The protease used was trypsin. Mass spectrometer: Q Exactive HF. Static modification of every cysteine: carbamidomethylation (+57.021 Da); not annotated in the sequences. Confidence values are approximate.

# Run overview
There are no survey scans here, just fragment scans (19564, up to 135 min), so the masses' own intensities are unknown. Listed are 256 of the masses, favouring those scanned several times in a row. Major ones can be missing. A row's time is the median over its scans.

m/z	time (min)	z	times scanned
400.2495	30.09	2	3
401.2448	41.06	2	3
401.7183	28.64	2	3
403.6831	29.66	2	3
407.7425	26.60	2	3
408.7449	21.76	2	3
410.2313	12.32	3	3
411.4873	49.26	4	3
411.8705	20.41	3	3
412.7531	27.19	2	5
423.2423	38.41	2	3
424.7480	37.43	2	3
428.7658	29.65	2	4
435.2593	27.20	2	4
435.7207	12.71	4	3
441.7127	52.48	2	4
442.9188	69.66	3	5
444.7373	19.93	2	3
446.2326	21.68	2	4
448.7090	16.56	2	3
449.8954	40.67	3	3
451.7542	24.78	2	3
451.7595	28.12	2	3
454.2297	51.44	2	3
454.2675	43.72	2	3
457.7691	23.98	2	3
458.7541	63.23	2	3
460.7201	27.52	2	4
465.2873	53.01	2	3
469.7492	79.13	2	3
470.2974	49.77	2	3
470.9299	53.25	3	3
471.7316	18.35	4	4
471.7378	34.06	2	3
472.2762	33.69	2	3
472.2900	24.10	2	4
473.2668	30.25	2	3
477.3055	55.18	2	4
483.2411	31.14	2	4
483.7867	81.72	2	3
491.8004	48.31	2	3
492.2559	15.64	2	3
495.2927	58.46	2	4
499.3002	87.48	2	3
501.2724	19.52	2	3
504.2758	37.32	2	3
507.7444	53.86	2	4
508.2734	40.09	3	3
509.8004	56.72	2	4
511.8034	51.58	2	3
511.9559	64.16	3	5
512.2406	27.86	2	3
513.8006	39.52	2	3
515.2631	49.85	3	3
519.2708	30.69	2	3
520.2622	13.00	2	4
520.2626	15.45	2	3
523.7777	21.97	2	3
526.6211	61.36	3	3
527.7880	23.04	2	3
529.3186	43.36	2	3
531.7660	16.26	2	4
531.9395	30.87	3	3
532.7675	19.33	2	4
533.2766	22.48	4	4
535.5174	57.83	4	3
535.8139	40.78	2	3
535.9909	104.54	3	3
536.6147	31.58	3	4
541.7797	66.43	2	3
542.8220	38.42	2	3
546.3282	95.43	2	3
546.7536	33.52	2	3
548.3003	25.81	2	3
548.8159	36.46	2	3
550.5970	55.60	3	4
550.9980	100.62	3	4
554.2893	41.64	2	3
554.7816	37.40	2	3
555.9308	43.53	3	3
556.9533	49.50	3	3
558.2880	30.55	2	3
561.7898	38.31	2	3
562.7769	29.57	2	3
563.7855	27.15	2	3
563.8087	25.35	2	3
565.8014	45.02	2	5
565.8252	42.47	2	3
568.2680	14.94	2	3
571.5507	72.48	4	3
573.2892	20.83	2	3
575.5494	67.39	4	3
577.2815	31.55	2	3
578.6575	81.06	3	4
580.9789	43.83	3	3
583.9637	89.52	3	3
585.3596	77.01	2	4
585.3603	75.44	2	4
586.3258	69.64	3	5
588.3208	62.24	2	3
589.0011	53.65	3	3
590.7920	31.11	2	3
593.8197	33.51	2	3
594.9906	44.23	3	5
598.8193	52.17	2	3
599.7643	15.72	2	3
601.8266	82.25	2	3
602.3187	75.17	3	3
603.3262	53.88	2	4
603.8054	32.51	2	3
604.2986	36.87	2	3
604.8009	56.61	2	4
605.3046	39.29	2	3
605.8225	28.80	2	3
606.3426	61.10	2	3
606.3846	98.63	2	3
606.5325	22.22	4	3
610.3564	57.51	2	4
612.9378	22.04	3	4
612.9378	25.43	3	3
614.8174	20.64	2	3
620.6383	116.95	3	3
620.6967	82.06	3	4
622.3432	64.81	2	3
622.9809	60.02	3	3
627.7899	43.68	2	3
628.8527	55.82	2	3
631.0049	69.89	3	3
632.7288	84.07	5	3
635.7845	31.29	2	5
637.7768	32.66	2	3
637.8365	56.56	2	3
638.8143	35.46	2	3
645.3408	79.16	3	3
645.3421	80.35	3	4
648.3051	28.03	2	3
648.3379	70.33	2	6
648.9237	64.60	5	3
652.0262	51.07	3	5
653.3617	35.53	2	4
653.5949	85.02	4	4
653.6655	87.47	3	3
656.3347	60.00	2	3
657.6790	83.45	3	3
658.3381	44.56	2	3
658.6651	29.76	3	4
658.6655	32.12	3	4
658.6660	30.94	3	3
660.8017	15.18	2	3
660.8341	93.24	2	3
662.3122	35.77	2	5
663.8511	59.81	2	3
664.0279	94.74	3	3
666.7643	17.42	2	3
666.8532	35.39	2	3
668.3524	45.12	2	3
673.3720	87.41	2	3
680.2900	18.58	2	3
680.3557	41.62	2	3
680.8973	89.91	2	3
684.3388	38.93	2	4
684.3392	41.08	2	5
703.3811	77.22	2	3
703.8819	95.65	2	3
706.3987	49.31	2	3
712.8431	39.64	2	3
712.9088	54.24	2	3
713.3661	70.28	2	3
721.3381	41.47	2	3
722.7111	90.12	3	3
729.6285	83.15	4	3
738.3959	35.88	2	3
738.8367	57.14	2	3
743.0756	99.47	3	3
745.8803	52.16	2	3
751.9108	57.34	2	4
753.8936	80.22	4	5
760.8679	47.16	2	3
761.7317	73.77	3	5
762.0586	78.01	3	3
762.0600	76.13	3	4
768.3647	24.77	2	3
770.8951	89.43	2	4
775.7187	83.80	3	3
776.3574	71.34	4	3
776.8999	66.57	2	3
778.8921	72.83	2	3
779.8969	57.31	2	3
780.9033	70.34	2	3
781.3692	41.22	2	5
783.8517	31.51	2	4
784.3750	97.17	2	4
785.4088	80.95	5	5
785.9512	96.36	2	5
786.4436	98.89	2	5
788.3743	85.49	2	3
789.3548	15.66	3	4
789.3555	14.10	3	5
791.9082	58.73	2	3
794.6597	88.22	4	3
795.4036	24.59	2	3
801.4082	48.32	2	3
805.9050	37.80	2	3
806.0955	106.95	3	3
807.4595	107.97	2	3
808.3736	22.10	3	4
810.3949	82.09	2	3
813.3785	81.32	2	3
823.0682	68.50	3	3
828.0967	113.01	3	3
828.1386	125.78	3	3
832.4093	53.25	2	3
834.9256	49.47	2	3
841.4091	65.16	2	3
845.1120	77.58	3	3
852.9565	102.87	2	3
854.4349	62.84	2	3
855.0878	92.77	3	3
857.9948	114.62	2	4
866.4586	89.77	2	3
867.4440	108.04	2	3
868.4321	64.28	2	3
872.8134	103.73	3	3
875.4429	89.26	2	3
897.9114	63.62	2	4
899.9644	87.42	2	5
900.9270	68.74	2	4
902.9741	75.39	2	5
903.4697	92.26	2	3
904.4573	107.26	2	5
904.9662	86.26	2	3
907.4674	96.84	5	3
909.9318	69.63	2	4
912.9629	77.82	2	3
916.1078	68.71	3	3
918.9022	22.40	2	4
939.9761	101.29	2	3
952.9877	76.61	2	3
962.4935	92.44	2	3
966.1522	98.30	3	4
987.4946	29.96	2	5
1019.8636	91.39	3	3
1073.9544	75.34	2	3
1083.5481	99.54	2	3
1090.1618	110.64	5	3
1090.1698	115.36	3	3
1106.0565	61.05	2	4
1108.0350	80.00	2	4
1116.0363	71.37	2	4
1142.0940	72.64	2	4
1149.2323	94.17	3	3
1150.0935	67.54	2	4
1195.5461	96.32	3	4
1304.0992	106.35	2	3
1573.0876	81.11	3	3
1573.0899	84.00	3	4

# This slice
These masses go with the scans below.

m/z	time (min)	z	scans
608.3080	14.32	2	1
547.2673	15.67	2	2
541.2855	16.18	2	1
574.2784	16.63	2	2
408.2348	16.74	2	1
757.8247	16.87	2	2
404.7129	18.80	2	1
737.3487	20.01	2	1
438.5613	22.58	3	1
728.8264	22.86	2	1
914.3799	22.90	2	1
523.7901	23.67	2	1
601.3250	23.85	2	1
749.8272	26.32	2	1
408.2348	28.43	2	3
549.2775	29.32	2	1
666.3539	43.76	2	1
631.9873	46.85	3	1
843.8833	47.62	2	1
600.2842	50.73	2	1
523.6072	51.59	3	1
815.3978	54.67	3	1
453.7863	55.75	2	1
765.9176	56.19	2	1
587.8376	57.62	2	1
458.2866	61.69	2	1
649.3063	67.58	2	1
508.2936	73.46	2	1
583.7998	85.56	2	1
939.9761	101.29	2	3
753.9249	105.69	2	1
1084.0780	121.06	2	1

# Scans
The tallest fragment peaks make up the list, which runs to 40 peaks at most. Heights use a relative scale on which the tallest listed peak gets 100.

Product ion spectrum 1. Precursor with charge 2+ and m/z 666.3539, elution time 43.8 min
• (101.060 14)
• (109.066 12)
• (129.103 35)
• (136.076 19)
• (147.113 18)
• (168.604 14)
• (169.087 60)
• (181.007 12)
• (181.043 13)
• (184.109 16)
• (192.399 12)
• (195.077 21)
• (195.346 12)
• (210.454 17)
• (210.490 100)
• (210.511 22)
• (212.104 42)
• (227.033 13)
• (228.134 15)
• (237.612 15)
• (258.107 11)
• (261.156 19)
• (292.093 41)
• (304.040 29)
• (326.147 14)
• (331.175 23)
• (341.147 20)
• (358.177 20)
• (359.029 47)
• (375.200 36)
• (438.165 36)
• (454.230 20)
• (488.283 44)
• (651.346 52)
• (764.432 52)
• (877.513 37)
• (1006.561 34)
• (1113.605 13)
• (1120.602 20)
Possible peptides: {"NPNEILYLNNK": "high, 99%"}
Peaks accounted for:
147.113 y1
261.156 y2
375.200 y3
488.283 y4
651.346 y5
764.432 y6
877.513 y7
1006.561 y8
1120.602 y9
212.104 b2
326.147 b3
129.103 y1-18
358.177 y3-17
195.077 b2-17
438.165 b4-17
184.109 a2
228.134 int. LN
341.147 int. PNE
454.230 int. PNEI
136.076 Imm-Y

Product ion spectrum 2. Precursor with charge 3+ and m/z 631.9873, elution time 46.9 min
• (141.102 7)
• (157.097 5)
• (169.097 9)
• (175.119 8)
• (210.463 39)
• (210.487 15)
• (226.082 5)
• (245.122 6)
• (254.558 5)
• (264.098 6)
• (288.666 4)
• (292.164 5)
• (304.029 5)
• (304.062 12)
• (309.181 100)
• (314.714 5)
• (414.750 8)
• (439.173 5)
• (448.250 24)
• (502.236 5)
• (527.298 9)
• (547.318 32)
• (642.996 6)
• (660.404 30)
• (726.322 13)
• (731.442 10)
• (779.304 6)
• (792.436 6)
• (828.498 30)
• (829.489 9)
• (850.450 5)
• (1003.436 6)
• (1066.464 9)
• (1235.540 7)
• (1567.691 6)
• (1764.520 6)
Possible peptides: {"TSVWHDPNEPAIVSVSR": "fairly high, 90%"}
Peaks accounted for:
175.119 y1
448.250 y4
547.318 y5
660.404 y6
731.442 y7
828.498 y8
414.750 y8(2+)
726.322 b6
1066.464 b9
245.122 y2-17
439.173 int. WHD

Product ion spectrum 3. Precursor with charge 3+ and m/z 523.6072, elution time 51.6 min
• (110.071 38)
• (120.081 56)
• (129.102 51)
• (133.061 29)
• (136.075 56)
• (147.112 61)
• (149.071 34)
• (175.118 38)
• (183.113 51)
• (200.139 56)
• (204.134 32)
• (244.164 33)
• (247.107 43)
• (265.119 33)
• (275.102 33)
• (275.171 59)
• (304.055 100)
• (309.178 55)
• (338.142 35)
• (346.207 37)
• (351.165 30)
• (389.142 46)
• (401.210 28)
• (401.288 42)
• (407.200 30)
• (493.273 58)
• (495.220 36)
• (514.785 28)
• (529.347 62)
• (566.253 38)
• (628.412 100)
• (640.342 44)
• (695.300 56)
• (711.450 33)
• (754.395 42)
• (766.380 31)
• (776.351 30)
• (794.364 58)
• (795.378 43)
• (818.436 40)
Possible peptides: {"AEHLDEVM[Oxidation]VQLLR": "high, 99%"}
Peaks accounted for:
175.118 y1
401.288 y3
529.347 y4
628.412 y5
338.142 b3
566.253 b5
695.300 b6
794.364 b7
711.450 y6-64
493.273 y8-18(2+)
776.351 b7-18
495.220 int. EHLD
110.071 Imm-H

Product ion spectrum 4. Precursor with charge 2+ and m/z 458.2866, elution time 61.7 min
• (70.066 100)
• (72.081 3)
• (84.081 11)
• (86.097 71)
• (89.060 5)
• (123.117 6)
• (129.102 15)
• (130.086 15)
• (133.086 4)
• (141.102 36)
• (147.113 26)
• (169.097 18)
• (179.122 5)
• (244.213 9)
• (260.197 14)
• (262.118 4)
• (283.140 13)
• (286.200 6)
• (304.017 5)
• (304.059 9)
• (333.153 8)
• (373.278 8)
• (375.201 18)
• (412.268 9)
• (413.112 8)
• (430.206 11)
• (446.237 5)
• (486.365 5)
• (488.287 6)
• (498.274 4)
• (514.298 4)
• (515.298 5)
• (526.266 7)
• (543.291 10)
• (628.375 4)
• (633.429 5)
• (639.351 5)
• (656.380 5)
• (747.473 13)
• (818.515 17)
Possible peptides: {"PANFLLLK": "high, 99%"}
Peaks accounted for:
147.113 y1
260.197 y2
373.278 y3
486.365 y4
633.429 y5
747.473 y6
818.515 y7
169.097 b2
283.140 b3
430.206 b4
543.291 b5
656.380 b6
129.102 y1-18
130.086 y1-17
526.266 b5-17
639.351 b6-17
141.102 a2
515.298 a5
262.118 int. NF
333.153 int. ANF
375.201 int. NFL
446.237 int. ANFL
488.287 int. NFLL
70.066 Imm-P
84.081 Imm-K-17
86.097 Imm-L/I

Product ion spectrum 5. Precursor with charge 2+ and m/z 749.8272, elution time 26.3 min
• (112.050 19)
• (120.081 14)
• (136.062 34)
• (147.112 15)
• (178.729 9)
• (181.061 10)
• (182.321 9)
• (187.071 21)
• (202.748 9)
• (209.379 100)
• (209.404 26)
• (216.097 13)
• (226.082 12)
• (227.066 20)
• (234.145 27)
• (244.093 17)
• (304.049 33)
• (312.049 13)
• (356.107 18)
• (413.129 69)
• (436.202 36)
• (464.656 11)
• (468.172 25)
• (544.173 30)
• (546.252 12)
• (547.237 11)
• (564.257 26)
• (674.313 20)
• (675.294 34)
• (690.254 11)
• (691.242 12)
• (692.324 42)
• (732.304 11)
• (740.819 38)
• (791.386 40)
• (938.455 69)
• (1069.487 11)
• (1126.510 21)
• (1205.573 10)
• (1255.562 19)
Possible peptides: {"QDEGMFVQQSDSK": "high, 99%"}
Peaks accounted for:
147.112 y1
234.145 y2
436.202 y4
564.257 y5
692.324 y6
791.386 y7
938.455 y8
1069.487 y9
1126.510 y10
1255.562 y11
244.093 b2
546.252 y5-18
547.237 y5-17
674.313 y6-18
675.294 y6-17
226.082 b2-18
227.066 b2-17
356.107 b3-17
413.129 b4-17
544.173 b5-17
690.254 b6-18
691.242 b6-17
216.097 a2
740.819 precursor-18(2+)
187.071 int. EG
120.081 Imm-F

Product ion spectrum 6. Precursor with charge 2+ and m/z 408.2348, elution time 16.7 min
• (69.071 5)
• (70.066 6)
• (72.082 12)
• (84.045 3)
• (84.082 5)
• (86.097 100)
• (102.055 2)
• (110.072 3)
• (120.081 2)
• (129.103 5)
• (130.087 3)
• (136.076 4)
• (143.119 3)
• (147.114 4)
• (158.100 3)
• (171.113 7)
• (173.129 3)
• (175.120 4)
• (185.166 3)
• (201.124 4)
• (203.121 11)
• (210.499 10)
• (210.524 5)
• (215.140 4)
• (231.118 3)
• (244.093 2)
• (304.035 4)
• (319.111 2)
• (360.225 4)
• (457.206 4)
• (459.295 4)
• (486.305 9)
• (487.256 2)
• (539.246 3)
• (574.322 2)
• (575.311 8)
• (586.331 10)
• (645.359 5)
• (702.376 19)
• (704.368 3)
Possible peptides: {"IGADVNVK": "high, 99%"}
Peaks accounted for:
147.114 y1
360.225 y3
459.295 y4
574.322 y5
645.359 y6
702.376 y7
171.113 b2
129.103 y1-18
130.087 y1-17
143.119 a2
244.093 int. GAD
72.082 Imm-V
84.082 Imm-K-17
86.097 Imm-L/I

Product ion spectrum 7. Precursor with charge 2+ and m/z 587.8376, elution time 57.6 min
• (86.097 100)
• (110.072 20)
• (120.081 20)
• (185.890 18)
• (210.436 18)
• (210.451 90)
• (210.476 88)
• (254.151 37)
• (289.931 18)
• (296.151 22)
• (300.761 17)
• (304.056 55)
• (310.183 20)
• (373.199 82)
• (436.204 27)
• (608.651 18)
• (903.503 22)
Possible peptides: {"GTLAVLALSSDK": "low, 60%"}
Peaks accounted for:
436.204 y4
903.503 y9
254.151 b3-18
86.097 Imm-L/I

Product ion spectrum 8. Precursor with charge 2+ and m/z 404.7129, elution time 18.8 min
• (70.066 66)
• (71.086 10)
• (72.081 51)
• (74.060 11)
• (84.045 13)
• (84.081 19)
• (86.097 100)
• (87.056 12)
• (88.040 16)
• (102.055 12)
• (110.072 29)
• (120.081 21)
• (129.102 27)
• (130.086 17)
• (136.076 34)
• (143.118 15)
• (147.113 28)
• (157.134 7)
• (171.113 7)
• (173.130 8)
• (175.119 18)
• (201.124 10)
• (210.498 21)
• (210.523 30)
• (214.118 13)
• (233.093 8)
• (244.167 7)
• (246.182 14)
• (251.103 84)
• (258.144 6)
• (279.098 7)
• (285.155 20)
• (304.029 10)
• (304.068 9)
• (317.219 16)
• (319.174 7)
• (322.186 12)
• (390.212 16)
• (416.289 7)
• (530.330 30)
Possible peptides: {"DYNVAVK": "high, 99%"}
Peaks accounted for:
147.113 y1
246.182 y2
317.219 y3
416.289 y4
530.330 y5
279.098 b2
129.102 y1-18
130.086 y1-17
88.040 a1
251.103 a2
285.155 int. NVA
72.081 Imm-V
84.081 Imm-K-17
87.056 Imm-N
136.076 Imm-Y

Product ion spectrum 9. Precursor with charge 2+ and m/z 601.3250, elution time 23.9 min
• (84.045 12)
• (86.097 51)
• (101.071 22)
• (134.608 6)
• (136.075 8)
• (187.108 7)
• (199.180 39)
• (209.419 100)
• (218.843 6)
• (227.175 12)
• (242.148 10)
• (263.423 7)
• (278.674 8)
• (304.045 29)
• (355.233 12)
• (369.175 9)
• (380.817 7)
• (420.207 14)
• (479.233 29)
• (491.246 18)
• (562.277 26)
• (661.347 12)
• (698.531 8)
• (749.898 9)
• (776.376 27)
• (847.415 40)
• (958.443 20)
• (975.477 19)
Possible peptides: {"LLQADVAAGSEK": "high, 99%"}
Peaks accounted for:
420.207 y4
491.246 y5
562.277 y6
661.347 y7
776.376 y8
847.415 y9
975.477 y10
227.175 b2
355.233 b3
958.443 y10-17
479.233 y10-18(2+)
199.180 a2
242.148 int. LQ
84.045 Imm-E-18
86.097 Imm-L/I
101.071 Imm-Q

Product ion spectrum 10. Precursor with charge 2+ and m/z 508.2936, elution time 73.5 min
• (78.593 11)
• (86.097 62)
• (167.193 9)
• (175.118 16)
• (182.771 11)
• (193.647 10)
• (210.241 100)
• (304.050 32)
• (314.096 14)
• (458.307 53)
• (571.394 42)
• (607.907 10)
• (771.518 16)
Possible peptides: {"EDSLLGLIR": "high, 99%"}
Peaks accounted for:
175.118 y1
458.307 y4
571.394 y5
771.518 y7
314.096 b3-18
86.097 Imm-L/I

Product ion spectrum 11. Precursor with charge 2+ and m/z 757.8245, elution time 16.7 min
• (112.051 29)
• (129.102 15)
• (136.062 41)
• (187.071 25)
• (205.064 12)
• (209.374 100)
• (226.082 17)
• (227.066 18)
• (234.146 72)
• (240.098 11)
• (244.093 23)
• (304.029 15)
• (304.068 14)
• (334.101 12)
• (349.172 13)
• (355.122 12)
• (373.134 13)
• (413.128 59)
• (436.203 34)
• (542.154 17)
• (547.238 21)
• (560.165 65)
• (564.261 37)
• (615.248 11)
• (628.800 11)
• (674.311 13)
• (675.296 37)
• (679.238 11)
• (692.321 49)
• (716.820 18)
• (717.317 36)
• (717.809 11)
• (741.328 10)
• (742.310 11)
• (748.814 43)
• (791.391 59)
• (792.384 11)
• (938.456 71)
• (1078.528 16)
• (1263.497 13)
Relative to scan 5, the neutral mass is about 15.99 Da heavier. Recurring here: scan 5's b2, y2, y4, y5, y6, y7 and y8.
Possible peptides: {"QDEGM[Oxidation]FVQQSDSK": "high, 99%"}
Peaks accounted for:
234.146 y2
349.172 y3
436.203 y4
564.261 y5
692.321 y6
791.391 y7
938.456 y8
244.093 b2
373.134 b3
129.102 y1-18
547.238 y5-17
674.311 y6-18
675.296 y6-17
226.082 b2-18
227.066 b2-17
355.122 b3-18
413.128 b4-17
560.165 b5-17
1263.497 b11-18
748.814 precursor-18(2+)
187.071 int. EG
205.064 int. GM[Oxidation]

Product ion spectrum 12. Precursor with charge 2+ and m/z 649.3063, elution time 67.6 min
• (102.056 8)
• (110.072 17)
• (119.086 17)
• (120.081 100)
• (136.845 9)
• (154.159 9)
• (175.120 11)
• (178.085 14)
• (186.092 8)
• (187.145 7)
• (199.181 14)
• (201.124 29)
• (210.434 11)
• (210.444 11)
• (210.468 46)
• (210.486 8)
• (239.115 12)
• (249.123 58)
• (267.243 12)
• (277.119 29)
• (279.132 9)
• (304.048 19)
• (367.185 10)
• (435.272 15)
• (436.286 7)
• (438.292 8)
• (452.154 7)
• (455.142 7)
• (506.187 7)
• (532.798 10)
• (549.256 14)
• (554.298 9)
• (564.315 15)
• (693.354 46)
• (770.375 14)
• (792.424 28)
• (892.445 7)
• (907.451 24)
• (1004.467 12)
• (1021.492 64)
Possible peptides: {"FENDVEEFLR": "high, 99%"}
Peaks accounted for:
175.120 y1
435.272 y3
564.315 y4
693.354 y5
792.424 y6
907.451 y7
1021.492 y8
277.119 b2
506.187 b4
1004.467 y8-17
249.123 a2
102.056 Imm-E
120.081 Imm-F

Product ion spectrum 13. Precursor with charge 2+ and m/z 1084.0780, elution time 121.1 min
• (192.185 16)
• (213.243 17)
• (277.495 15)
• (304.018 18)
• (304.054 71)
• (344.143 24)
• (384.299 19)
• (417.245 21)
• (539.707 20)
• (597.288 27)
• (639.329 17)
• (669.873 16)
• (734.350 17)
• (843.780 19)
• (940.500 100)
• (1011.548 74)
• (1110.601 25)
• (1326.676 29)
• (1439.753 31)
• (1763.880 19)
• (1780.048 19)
Possible peptides: {"DDLIASILSEVAPTPLDELR": "fairly high, 90%"}
Peaks accounted for:
417.245 y3
940.500 y8
1011.548 y9
1110.601 y10
1326.676 y12
1439.753 y13
344.143 b3
597.288 b6-18

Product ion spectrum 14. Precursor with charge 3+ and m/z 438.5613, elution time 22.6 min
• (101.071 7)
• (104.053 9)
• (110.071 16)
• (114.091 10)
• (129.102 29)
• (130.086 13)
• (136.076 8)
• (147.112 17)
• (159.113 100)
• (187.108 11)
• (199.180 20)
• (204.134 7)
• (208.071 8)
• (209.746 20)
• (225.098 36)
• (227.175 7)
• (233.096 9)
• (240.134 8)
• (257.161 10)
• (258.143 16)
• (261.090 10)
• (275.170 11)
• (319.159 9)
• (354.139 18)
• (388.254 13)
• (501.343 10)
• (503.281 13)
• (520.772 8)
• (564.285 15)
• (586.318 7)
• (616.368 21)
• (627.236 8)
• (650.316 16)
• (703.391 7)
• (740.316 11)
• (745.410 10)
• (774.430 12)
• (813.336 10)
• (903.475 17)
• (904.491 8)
Possible peptides: {"SVSHEASDLLQK": "high, 99%"}
Peaks accounted for:
147.112 y1
275.170 y2
388.254 y3
501.343 y4
616.368 y5
703.391 y6
774.430 y7
903.475 y8
520.772 y9(2+)
564.285 y10(2+)
187.108 b2
813.336 b8
129.102 y1-18
130.086 y1-17
257.161 y2-18
258.143 y2-17
159.113 a2
199.180 int. LL-28
225.098 int. SH
227.175 int. LL
354.139 int. SHE
101.071 Imm-Q
110.071 Imm-H

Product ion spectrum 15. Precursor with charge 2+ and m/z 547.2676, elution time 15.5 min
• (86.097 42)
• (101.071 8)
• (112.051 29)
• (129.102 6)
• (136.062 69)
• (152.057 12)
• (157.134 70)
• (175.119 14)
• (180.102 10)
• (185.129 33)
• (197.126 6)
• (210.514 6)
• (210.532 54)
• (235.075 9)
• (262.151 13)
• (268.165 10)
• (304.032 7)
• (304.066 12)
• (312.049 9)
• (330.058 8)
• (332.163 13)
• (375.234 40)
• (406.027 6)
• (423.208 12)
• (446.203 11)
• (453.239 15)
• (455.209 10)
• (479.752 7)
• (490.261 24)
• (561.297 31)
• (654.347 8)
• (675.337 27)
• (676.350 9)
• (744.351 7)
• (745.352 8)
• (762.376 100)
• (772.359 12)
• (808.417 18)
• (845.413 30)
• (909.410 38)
Possible peptides: {"ALM[Oxidation]SNADLSR": "high, 99%"}
Peaks accounted for:
175.119 y1
262.151 y2
375.234 y3
490.261 y4
561.297 y5
675.337 y6
762.376 y7
909.410 y8
455.209 y8(2+)
185.129 b2
332.163 b3
745.352 y7-17
845.413 y8-64
423.208 y8-64(2+)
446.203 y8-18(2+)
268.165 b3-64
157.134 a2
235.075 int. M[Oxidation]S
86.097 Imm-L/I

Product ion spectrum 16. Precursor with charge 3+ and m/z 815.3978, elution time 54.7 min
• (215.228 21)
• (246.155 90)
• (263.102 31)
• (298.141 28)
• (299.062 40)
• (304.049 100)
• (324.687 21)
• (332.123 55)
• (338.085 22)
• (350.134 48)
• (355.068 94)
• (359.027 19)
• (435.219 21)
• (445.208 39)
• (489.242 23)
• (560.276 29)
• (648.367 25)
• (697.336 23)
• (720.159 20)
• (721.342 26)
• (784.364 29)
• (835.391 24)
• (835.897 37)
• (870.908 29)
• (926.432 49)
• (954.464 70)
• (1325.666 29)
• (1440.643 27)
Possible peptides: {"FDSLIQATQDGTNVGISHAGADAR": "fairly high, 90%"}
Peaks accounted for:
246.155 y2
489.242 y5
560.276 y6
697.336 y7
784.364 y8
954.464 y10
1325.666 y14
835.391 y17(2+)
870.908 y18(2+)
263.102 b2
350.134 b3
926.432 y19-17(2+)
332.123 b3-18
445.208 b4-18
835.897 y17(2+) isotope

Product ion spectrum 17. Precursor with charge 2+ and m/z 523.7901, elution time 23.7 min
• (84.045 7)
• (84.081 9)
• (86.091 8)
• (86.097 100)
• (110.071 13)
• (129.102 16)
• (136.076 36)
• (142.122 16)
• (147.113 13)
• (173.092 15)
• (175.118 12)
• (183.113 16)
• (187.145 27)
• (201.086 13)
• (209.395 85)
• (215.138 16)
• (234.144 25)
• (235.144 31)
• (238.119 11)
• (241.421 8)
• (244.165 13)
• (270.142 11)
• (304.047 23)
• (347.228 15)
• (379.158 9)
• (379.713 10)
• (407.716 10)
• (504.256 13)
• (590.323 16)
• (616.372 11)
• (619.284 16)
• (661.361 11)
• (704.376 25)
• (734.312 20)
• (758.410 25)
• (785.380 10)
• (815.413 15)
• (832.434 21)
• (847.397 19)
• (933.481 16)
Possible peptides: {"LTQDEIISK": "high, 99%"}
Peaks accounted for:
147.113 y1
234.144 y2
347.228 y3
704.376 y6
832.434 y7
933.481 y8
215.138 b2
129.102 y1-18
815.413 y7-17
407.716 y7-18(2+)
187.145 a2
84.045 Imm-E-18
84.081 Imm-K-17
86.097 Imm-L/I

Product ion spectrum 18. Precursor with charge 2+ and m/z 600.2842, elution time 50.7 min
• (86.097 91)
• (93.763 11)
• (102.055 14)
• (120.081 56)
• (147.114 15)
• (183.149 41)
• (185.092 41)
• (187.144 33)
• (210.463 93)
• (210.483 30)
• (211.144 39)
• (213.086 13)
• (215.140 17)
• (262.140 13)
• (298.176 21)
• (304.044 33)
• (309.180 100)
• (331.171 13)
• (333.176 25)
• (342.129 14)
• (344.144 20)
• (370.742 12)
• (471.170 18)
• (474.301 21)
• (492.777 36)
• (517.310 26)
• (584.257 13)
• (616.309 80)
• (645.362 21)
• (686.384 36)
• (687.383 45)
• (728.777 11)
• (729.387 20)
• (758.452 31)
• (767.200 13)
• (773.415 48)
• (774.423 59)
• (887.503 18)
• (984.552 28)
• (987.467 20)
Possible peptides: {"DPEEIPWADK": "high, 99%"}
Peaks accounted for:
147.114 y1
262.140 y2
333.176 y3
616.309 y5
729.387 y6
987.467 y8
213.086 b2
342.129 b3
471.170 b4
584.257 b5
185.092 a2
86.097 Imm-L/I
102.055 Imm-E
Another precursor seems to contribute: LDDVLQGATLR/2 at m/z 600.83, with b3 344.144, y5 517.310, y6 645.362, y7 758.452

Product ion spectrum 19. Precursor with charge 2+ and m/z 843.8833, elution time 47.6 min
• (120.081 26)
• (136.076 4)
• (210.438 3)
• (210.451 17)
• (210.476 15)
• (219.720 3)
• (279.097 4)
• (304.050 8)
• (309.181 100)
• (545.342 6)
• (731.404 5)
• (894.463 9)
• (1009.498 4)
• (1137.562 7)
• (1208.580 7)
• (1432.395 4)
Possible peptides: {"YDEAAQDYGEAVSLR": "high, 99%"}
Peaks accounted for:
545.342 y5
731.404 y7
894.463 y8
1009.498 y9
1137.562 y10
1208.580 y11
279.097 b2
136.076 Imm-Y

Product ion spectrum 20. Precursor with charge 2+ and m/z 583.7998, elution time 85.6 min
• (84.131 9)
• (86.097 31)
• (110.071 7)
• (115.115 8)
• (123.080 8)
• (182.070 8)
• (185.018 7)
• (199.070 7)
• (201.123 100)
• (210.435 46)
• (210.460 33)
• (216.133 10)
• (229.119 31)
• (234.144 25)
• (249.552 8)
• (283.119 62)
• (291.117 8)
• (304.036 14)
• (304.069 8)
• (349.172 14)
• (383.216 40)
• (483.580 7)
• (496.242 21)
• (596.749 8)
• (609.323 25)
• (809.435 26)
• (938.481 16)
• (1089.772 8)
Possible peptides: {"DLESILFDSK": "high, 99%"}
Peaks accounted for:
234.144 y2
349.172 y3
496.242 y4
609.323 y5
809.435 y7
938.481 y8
229.119 b2
216.133 y2-18
201.123 a2
86.097 Imm-L/I

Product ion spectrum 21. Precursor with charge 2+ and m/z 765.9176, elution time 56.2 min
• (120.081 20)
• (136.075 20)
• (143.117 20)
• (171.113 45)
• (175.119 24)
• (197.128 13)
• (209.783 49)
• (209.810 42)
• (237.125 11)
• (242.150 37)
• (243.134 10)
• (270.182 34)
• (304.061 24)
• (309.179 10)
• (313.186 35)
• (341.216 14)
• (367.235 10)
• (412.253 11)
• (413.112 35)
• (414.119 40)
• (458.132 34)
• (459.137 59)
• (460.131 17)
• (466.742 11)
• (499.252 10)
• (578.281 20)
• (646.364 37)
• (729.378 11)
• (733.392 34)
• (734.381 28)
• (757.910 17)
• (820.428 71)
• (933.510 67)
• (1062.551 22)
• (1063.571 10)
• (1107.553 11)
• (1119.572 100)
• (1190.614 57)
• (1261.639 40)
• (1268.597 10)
Possible peptides: {"VAVAAGELSSPVFQR": "high, 99%"}
Peaks accounted for:
175.119 y1
646.364 y5
733.392 y6
820.428 y7
933.510 y8
1062.551 y9
1119.572 y10
1190.614 y11
1261.639 y12
171.113 b2
270.182 b3
341.216 b4
412.253 b5
1063.571 b12-18
143.117 a2
197.128 int. PV
242.150 int. AVA
243.134 int. EL
313.186 int. AVAA
120.081 Imm-F

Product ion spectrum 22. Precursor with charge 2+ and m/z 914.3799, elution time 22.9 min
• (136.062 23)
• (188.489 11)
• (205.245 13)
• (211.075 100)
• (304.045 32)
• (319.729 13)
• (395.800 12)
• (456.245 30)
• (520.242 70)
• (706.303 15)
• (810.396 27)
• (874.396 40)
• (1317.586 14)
Possible peptides: {"GEGGFGSTTCPAGEPEM[Oxidation]K": "low, 60%"}
Peaks accounted for:
520.242 y4
706.303 y6
874.396 y8
456.245 y4-64
810.396 y8-64

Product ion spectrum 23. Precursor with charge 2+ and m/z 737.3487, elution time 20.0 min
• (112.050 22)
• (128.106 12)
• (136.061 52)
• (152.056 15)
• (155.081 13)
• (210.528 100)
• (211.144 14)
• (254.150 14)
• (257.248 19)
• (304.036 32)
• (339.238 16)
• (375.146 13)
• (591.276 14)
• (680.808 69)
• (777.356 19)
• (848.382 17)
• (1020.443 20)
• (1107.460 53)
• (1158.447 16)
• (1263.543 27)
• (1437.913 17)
Possible peptides: {"LPGVSGDAGEGSANSR": "fairly high, 90%"}
Peaks accounted for:
591.276 y6
777.356 y8
848.382 y9
1020.443 y11
1107.460 y12
1263.543 y14
680.808 y15(2+)
211.144 b2
155.081 int. PG
254.150 int. PGV

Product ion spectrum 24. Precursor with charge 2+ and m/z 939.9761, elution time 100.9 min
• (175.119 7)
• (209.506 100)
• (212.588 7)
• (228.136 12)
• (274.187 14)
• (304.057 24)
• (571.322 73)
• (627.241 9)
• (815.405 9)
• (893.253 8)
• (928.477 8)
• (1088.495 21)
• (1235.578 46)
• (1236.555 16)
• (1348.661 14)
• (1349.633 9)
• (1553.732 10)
Possible peptides: {"LNVGFIFCIEDPAEVR": "high, 99%"}
Peaks accounted for:
175.119 y1
274.187 y2
571.322 y5
928.477 y8
1235.578 y10
1348.661 y11
228.136 b2

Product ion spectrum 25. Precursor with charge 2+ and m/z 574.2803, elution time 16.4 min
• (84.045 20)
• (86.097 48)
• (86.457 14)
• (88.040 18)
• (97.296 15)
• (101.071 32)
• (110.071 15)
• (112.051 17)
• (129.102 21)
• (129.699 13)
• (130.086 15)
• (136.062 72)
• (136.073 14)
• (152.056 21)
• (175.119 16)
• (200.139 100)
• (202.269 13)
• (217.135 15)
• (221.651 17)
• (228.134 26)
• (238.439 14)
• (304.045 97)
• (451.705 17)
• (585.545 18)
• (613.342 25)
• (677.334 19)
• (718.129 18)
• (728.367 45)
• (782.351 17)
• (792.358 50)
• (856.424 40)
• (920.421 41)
Possible peptides: {"NLQDAM[Oxidation]NVAR": "fairly high, 90%"}
Peaks accounted for:
175.119 y1
677.334 y6
792.358 y7
920.421 y8
228.134 b2
613.342 y6-64
728.367 y7-64
856.424 y8-64
451.705 y8-18(2+)
200.139 a2
84.045 Imm-Q-17
86.097 Imm-L/I
88.040 Imm-D
101.071 Imm-Q

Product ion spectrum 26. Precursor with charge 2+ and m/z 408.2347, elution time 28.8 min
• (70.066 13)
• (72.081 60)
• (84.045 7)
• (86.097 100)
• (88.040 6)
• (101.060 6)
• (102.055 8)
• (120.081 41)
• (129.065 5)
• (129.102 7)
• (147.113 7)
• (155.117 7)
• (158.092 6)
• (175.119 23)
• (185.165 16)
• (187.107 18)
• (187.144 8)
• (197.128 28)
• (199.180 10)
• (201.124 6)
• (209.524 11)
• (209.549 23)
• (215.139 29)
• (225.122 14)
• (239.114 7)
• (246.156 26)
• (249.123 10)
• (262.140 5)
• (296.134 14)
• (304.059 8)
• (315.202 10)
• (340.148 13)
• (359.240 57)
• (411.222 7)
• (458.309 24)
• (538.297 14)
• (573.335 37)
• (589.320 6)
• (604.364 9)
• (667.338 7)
Possible peptides: {"ELDVIAR": "high, 99%"}
Peaks accounted for:
175.119 y1
246.156 y2
359.240 y3
458.309 y4
573.335 y5
158.092 y1-17
225.122 b2-18
340.148 b3-18
102.055 a1
215.139 a2
72.081 Imm-V
84.045 Imm-E-18
86.097 Imm-L/I
88.040 Imm-D

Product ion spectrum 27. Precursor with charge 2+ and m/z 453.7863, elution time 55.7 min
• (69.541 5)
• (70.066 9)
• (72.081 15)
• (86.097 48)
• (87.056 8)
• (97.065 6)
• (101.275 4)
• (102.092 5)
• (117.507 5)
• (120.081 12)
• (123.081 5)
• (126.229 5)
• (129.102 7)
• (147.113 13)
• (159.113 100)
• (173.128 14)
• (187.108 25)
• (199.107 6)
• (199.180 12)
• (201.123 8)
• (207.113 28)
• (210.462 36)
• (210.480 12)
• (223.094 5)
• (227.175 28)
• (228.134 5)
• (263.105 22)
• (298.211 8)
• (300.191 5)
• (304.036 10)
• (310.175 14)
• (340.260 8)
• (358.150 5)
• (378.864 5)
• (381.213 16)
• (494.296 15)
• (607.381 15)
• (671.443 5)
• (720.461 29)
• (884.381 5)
Possible peptides: {"SVLLLAYK": "high, 99%"}
Peaks accounted for:
147.113 y1
310.175 y2
381.213 y3
494.296 y4
607.381 y5
720.461 y6
187.108 b2
300.191 b3
129.102 y1-18
159.113 a2
199.180 int. LL-28
227.175 int. LL
298.211 int. LLA
340.260 int. LLL
72.081 Imm-V
86.097 Imm-L/I

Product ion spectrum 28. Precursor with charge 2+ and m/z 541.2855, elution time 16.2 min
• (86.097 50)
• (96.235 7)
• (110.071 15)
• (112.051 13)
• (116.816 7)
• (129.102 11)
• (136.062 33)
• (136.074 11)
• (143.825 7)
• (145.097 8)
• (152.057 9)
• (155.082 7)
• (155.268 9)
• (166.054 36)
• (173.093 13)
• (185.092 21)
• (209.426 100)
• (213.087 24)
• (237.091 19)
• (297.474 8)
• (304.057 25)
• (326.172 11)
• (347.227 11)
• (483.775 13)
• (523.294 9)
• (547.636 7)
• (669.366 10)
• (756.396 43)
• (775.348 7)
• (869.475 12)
Possible peptides: {"DPLSANHSLK": "fairly high, 90%"}
Peaks accounted for:
347.227 y3
669.366 y6
756.396 y7
869.475 y8
483.775 y9(2+)
213.087 b2
326.172 b3
129.102 y1-18
185.092 a2
86.097 Imm-L/I
110.071 Imm-H

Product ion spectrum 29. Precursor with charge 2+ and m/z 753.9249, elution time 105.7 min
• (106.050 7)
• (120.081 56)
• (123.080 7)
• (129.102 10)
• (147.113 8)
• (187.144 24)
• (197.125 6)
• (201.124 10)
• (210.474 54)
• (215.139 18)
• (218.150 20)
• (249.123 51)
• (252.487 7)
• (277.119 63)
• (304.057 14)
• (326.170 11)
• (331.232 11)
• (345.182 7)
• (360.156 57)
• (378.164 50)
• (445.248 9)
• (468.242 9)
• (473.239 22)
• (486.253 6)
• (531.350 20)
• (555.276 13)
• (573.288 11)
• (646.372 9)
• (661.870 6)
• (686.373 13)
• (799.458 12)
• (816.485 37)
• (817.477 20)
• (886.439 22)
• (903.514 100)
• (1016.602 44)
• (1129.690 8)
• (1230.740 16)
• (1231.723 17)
Possible peptides: {"FETLLSGLDSLIAK": "high, 99%"}
Peaks accounted for:
147.113 y1
218.150 y2
331.232 y3
531.350 y5
646.372 y6
816.485 y8
903.514 y9
1016.602 y10
1129.690 y11
1230.740 y12
277.119 b2
378.164 b3
129.102 y1-18
201.124 y2-17
799.458 y8-17
360.156 b3-18
473.239 b4-18
249.123 a2
187.144 int. TL-28
215.139 int. TL
120.081 Imm-F

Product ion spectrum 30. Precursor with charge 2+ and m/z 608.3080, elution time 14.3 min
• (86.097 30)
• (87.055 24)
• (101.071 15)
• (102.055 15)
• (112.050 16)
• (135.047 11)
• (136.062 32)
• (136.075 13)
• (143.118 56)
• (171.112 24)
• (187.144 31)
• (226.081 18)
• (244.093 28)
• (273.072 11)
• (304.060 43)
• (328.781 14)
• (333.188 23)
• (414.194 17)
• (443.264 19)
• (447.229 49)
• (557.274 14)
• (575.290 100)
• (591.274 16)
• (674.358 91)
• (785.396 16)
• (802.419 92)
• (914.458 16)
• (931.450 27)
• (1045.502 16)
Possible peptides: {"GLNEQVQNSAR": "high, 99%"}
Peaks accounted for:
333.188 y3
447.229 y4
575.290 y5
674.358 y6
802.419 y7
931.450 y8
1045.502 y9
171.112 b2
414.194 b4
557.274 y5-18
785.396 y7-17
143.118 a2
226.081 int. NE-18
244.093 int. NE
86.097 Imm-L/I
87.055 Imm-N
101.071 Imm-Q
102.055 Imm-E

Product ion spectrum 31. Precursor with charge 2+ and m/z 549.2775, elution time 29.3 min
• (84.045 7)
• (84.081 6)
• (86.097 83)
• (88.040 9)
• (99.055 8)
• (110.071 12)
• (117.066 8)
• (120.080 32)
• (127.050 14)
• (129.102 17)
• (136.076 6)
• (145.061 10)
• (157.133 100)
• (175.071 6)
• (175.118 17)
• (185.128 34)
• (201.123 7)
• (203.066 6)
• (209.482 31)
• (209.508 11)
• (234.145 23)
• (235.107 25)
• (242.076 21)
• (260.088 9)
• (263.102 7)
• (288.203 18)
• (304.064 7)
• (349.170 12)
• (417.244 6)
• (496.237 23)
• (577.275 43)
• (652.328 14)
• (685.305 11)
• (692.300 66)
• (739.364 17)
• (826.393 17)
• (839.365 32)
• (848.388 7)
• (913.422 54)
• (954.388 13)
Possible peptides: {"ALSSSGVFDSK": "high, 99%"}
Peaks accounted for:
234.145 y2
349.170 y3
496.237 y4
652.328 y6
739.364 y7
826.393 y8
913.422 y9
185.128 b2
129.102 y1-18
157.133 a2
175.071 int. SS
201.123 int. LS
203.066 int. DS
235.107 int. FD-28
263.102 int. FD
84.081 Imm-K-17
86.097 Imm-L/I
88.040 Imm-D
120.080 Imm-F
Another precursor seems to contribute: GSDFDCELR/2 at m/z 549.73, with b2 145.061, y1 175.118, b3 260.088, y2 288.203, y3 417.244, y4 577.275, y5 692.300, y6 839.365

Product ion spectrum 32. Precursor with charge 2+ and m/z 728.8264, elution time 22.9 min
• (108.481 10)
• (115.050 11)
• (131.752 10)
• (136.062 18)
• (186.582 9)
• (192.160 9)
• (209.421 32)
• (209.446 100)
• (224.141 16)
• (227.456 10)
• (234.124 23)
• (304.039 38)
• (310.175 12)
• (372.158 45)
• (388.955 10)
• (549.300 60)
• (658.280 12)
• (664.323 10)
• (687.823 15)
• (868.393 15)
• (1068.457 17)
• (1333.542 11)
Possible peptides: {"QLM[Oxidation]AEGM[Oxidation]DPAAYK": "fairly high, 90%"}
Peaks accounted for:
310.175 y2
549.300 y5
664.323 y6
868.393 y8
1068.457 y10
224.141 b2-18
372.158 b3-17

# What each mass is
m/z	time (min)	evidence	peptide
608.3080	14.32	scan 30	GLNEQVQNSAR
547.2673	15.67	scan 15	ALM[Oxidation]SNADLSR
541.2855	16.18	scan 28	DPLSANHSLK
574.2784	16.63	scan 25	NLQDAM[Oxidation]NVAR
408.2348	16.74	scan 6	IGADVNVK
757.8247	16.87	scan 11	QDEGM[Oxidation]FVQQSDSK
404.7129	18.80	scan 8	DYNVAVK
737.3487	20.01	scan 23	LPGVSGDAGEGSANSR
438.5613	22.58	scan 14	SVSHEASDLLQK
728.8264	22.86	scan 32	QLM[Oxidation]AEGM[Oxidation]DPAAYK
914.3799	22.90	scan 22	GEGGFGSTTCPAGEPEM[Oxidation]K (uncertain)
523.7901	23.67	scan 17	LTQDEIISK
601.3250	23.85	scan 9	LLQADVAAGSEK
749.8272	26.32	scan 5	QDEGMFVQQSDSK
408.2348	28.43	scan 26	ELDVIAR
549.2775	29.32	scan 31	ALSSSGVFDSK
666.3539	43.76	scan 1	NPNEILYLNNK
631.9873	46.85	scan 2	TSVWHDPNEPAIVSVSR
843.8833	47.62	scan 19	YDEAAQDYGEAVSLR
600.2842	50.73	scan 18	DPEEIPWADK
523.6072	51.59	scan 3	AEHLDEVM[Oxidation]VQLLR
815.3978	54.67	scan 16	FDSLIQATQDGTNVGISHAGADAR
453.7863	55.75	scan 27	SVLLLAYK
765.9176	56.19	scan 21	VAVAAGELSSPVFQR
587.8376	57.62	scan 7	GTLAVLALSSDK (uncertain)
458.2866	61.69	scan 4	PANFLLLK
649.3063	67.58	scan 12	FENDVEEFLR
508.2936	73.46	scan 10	EDSLLGLIR
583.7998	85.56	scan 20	DLESILFDSK
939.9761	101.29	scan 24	LNVGFIFCIEDPAEVR
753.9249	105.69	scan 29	FETLLSGLDSLIAK
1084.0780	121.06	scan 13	DDLIASILSEVAPTPLDELR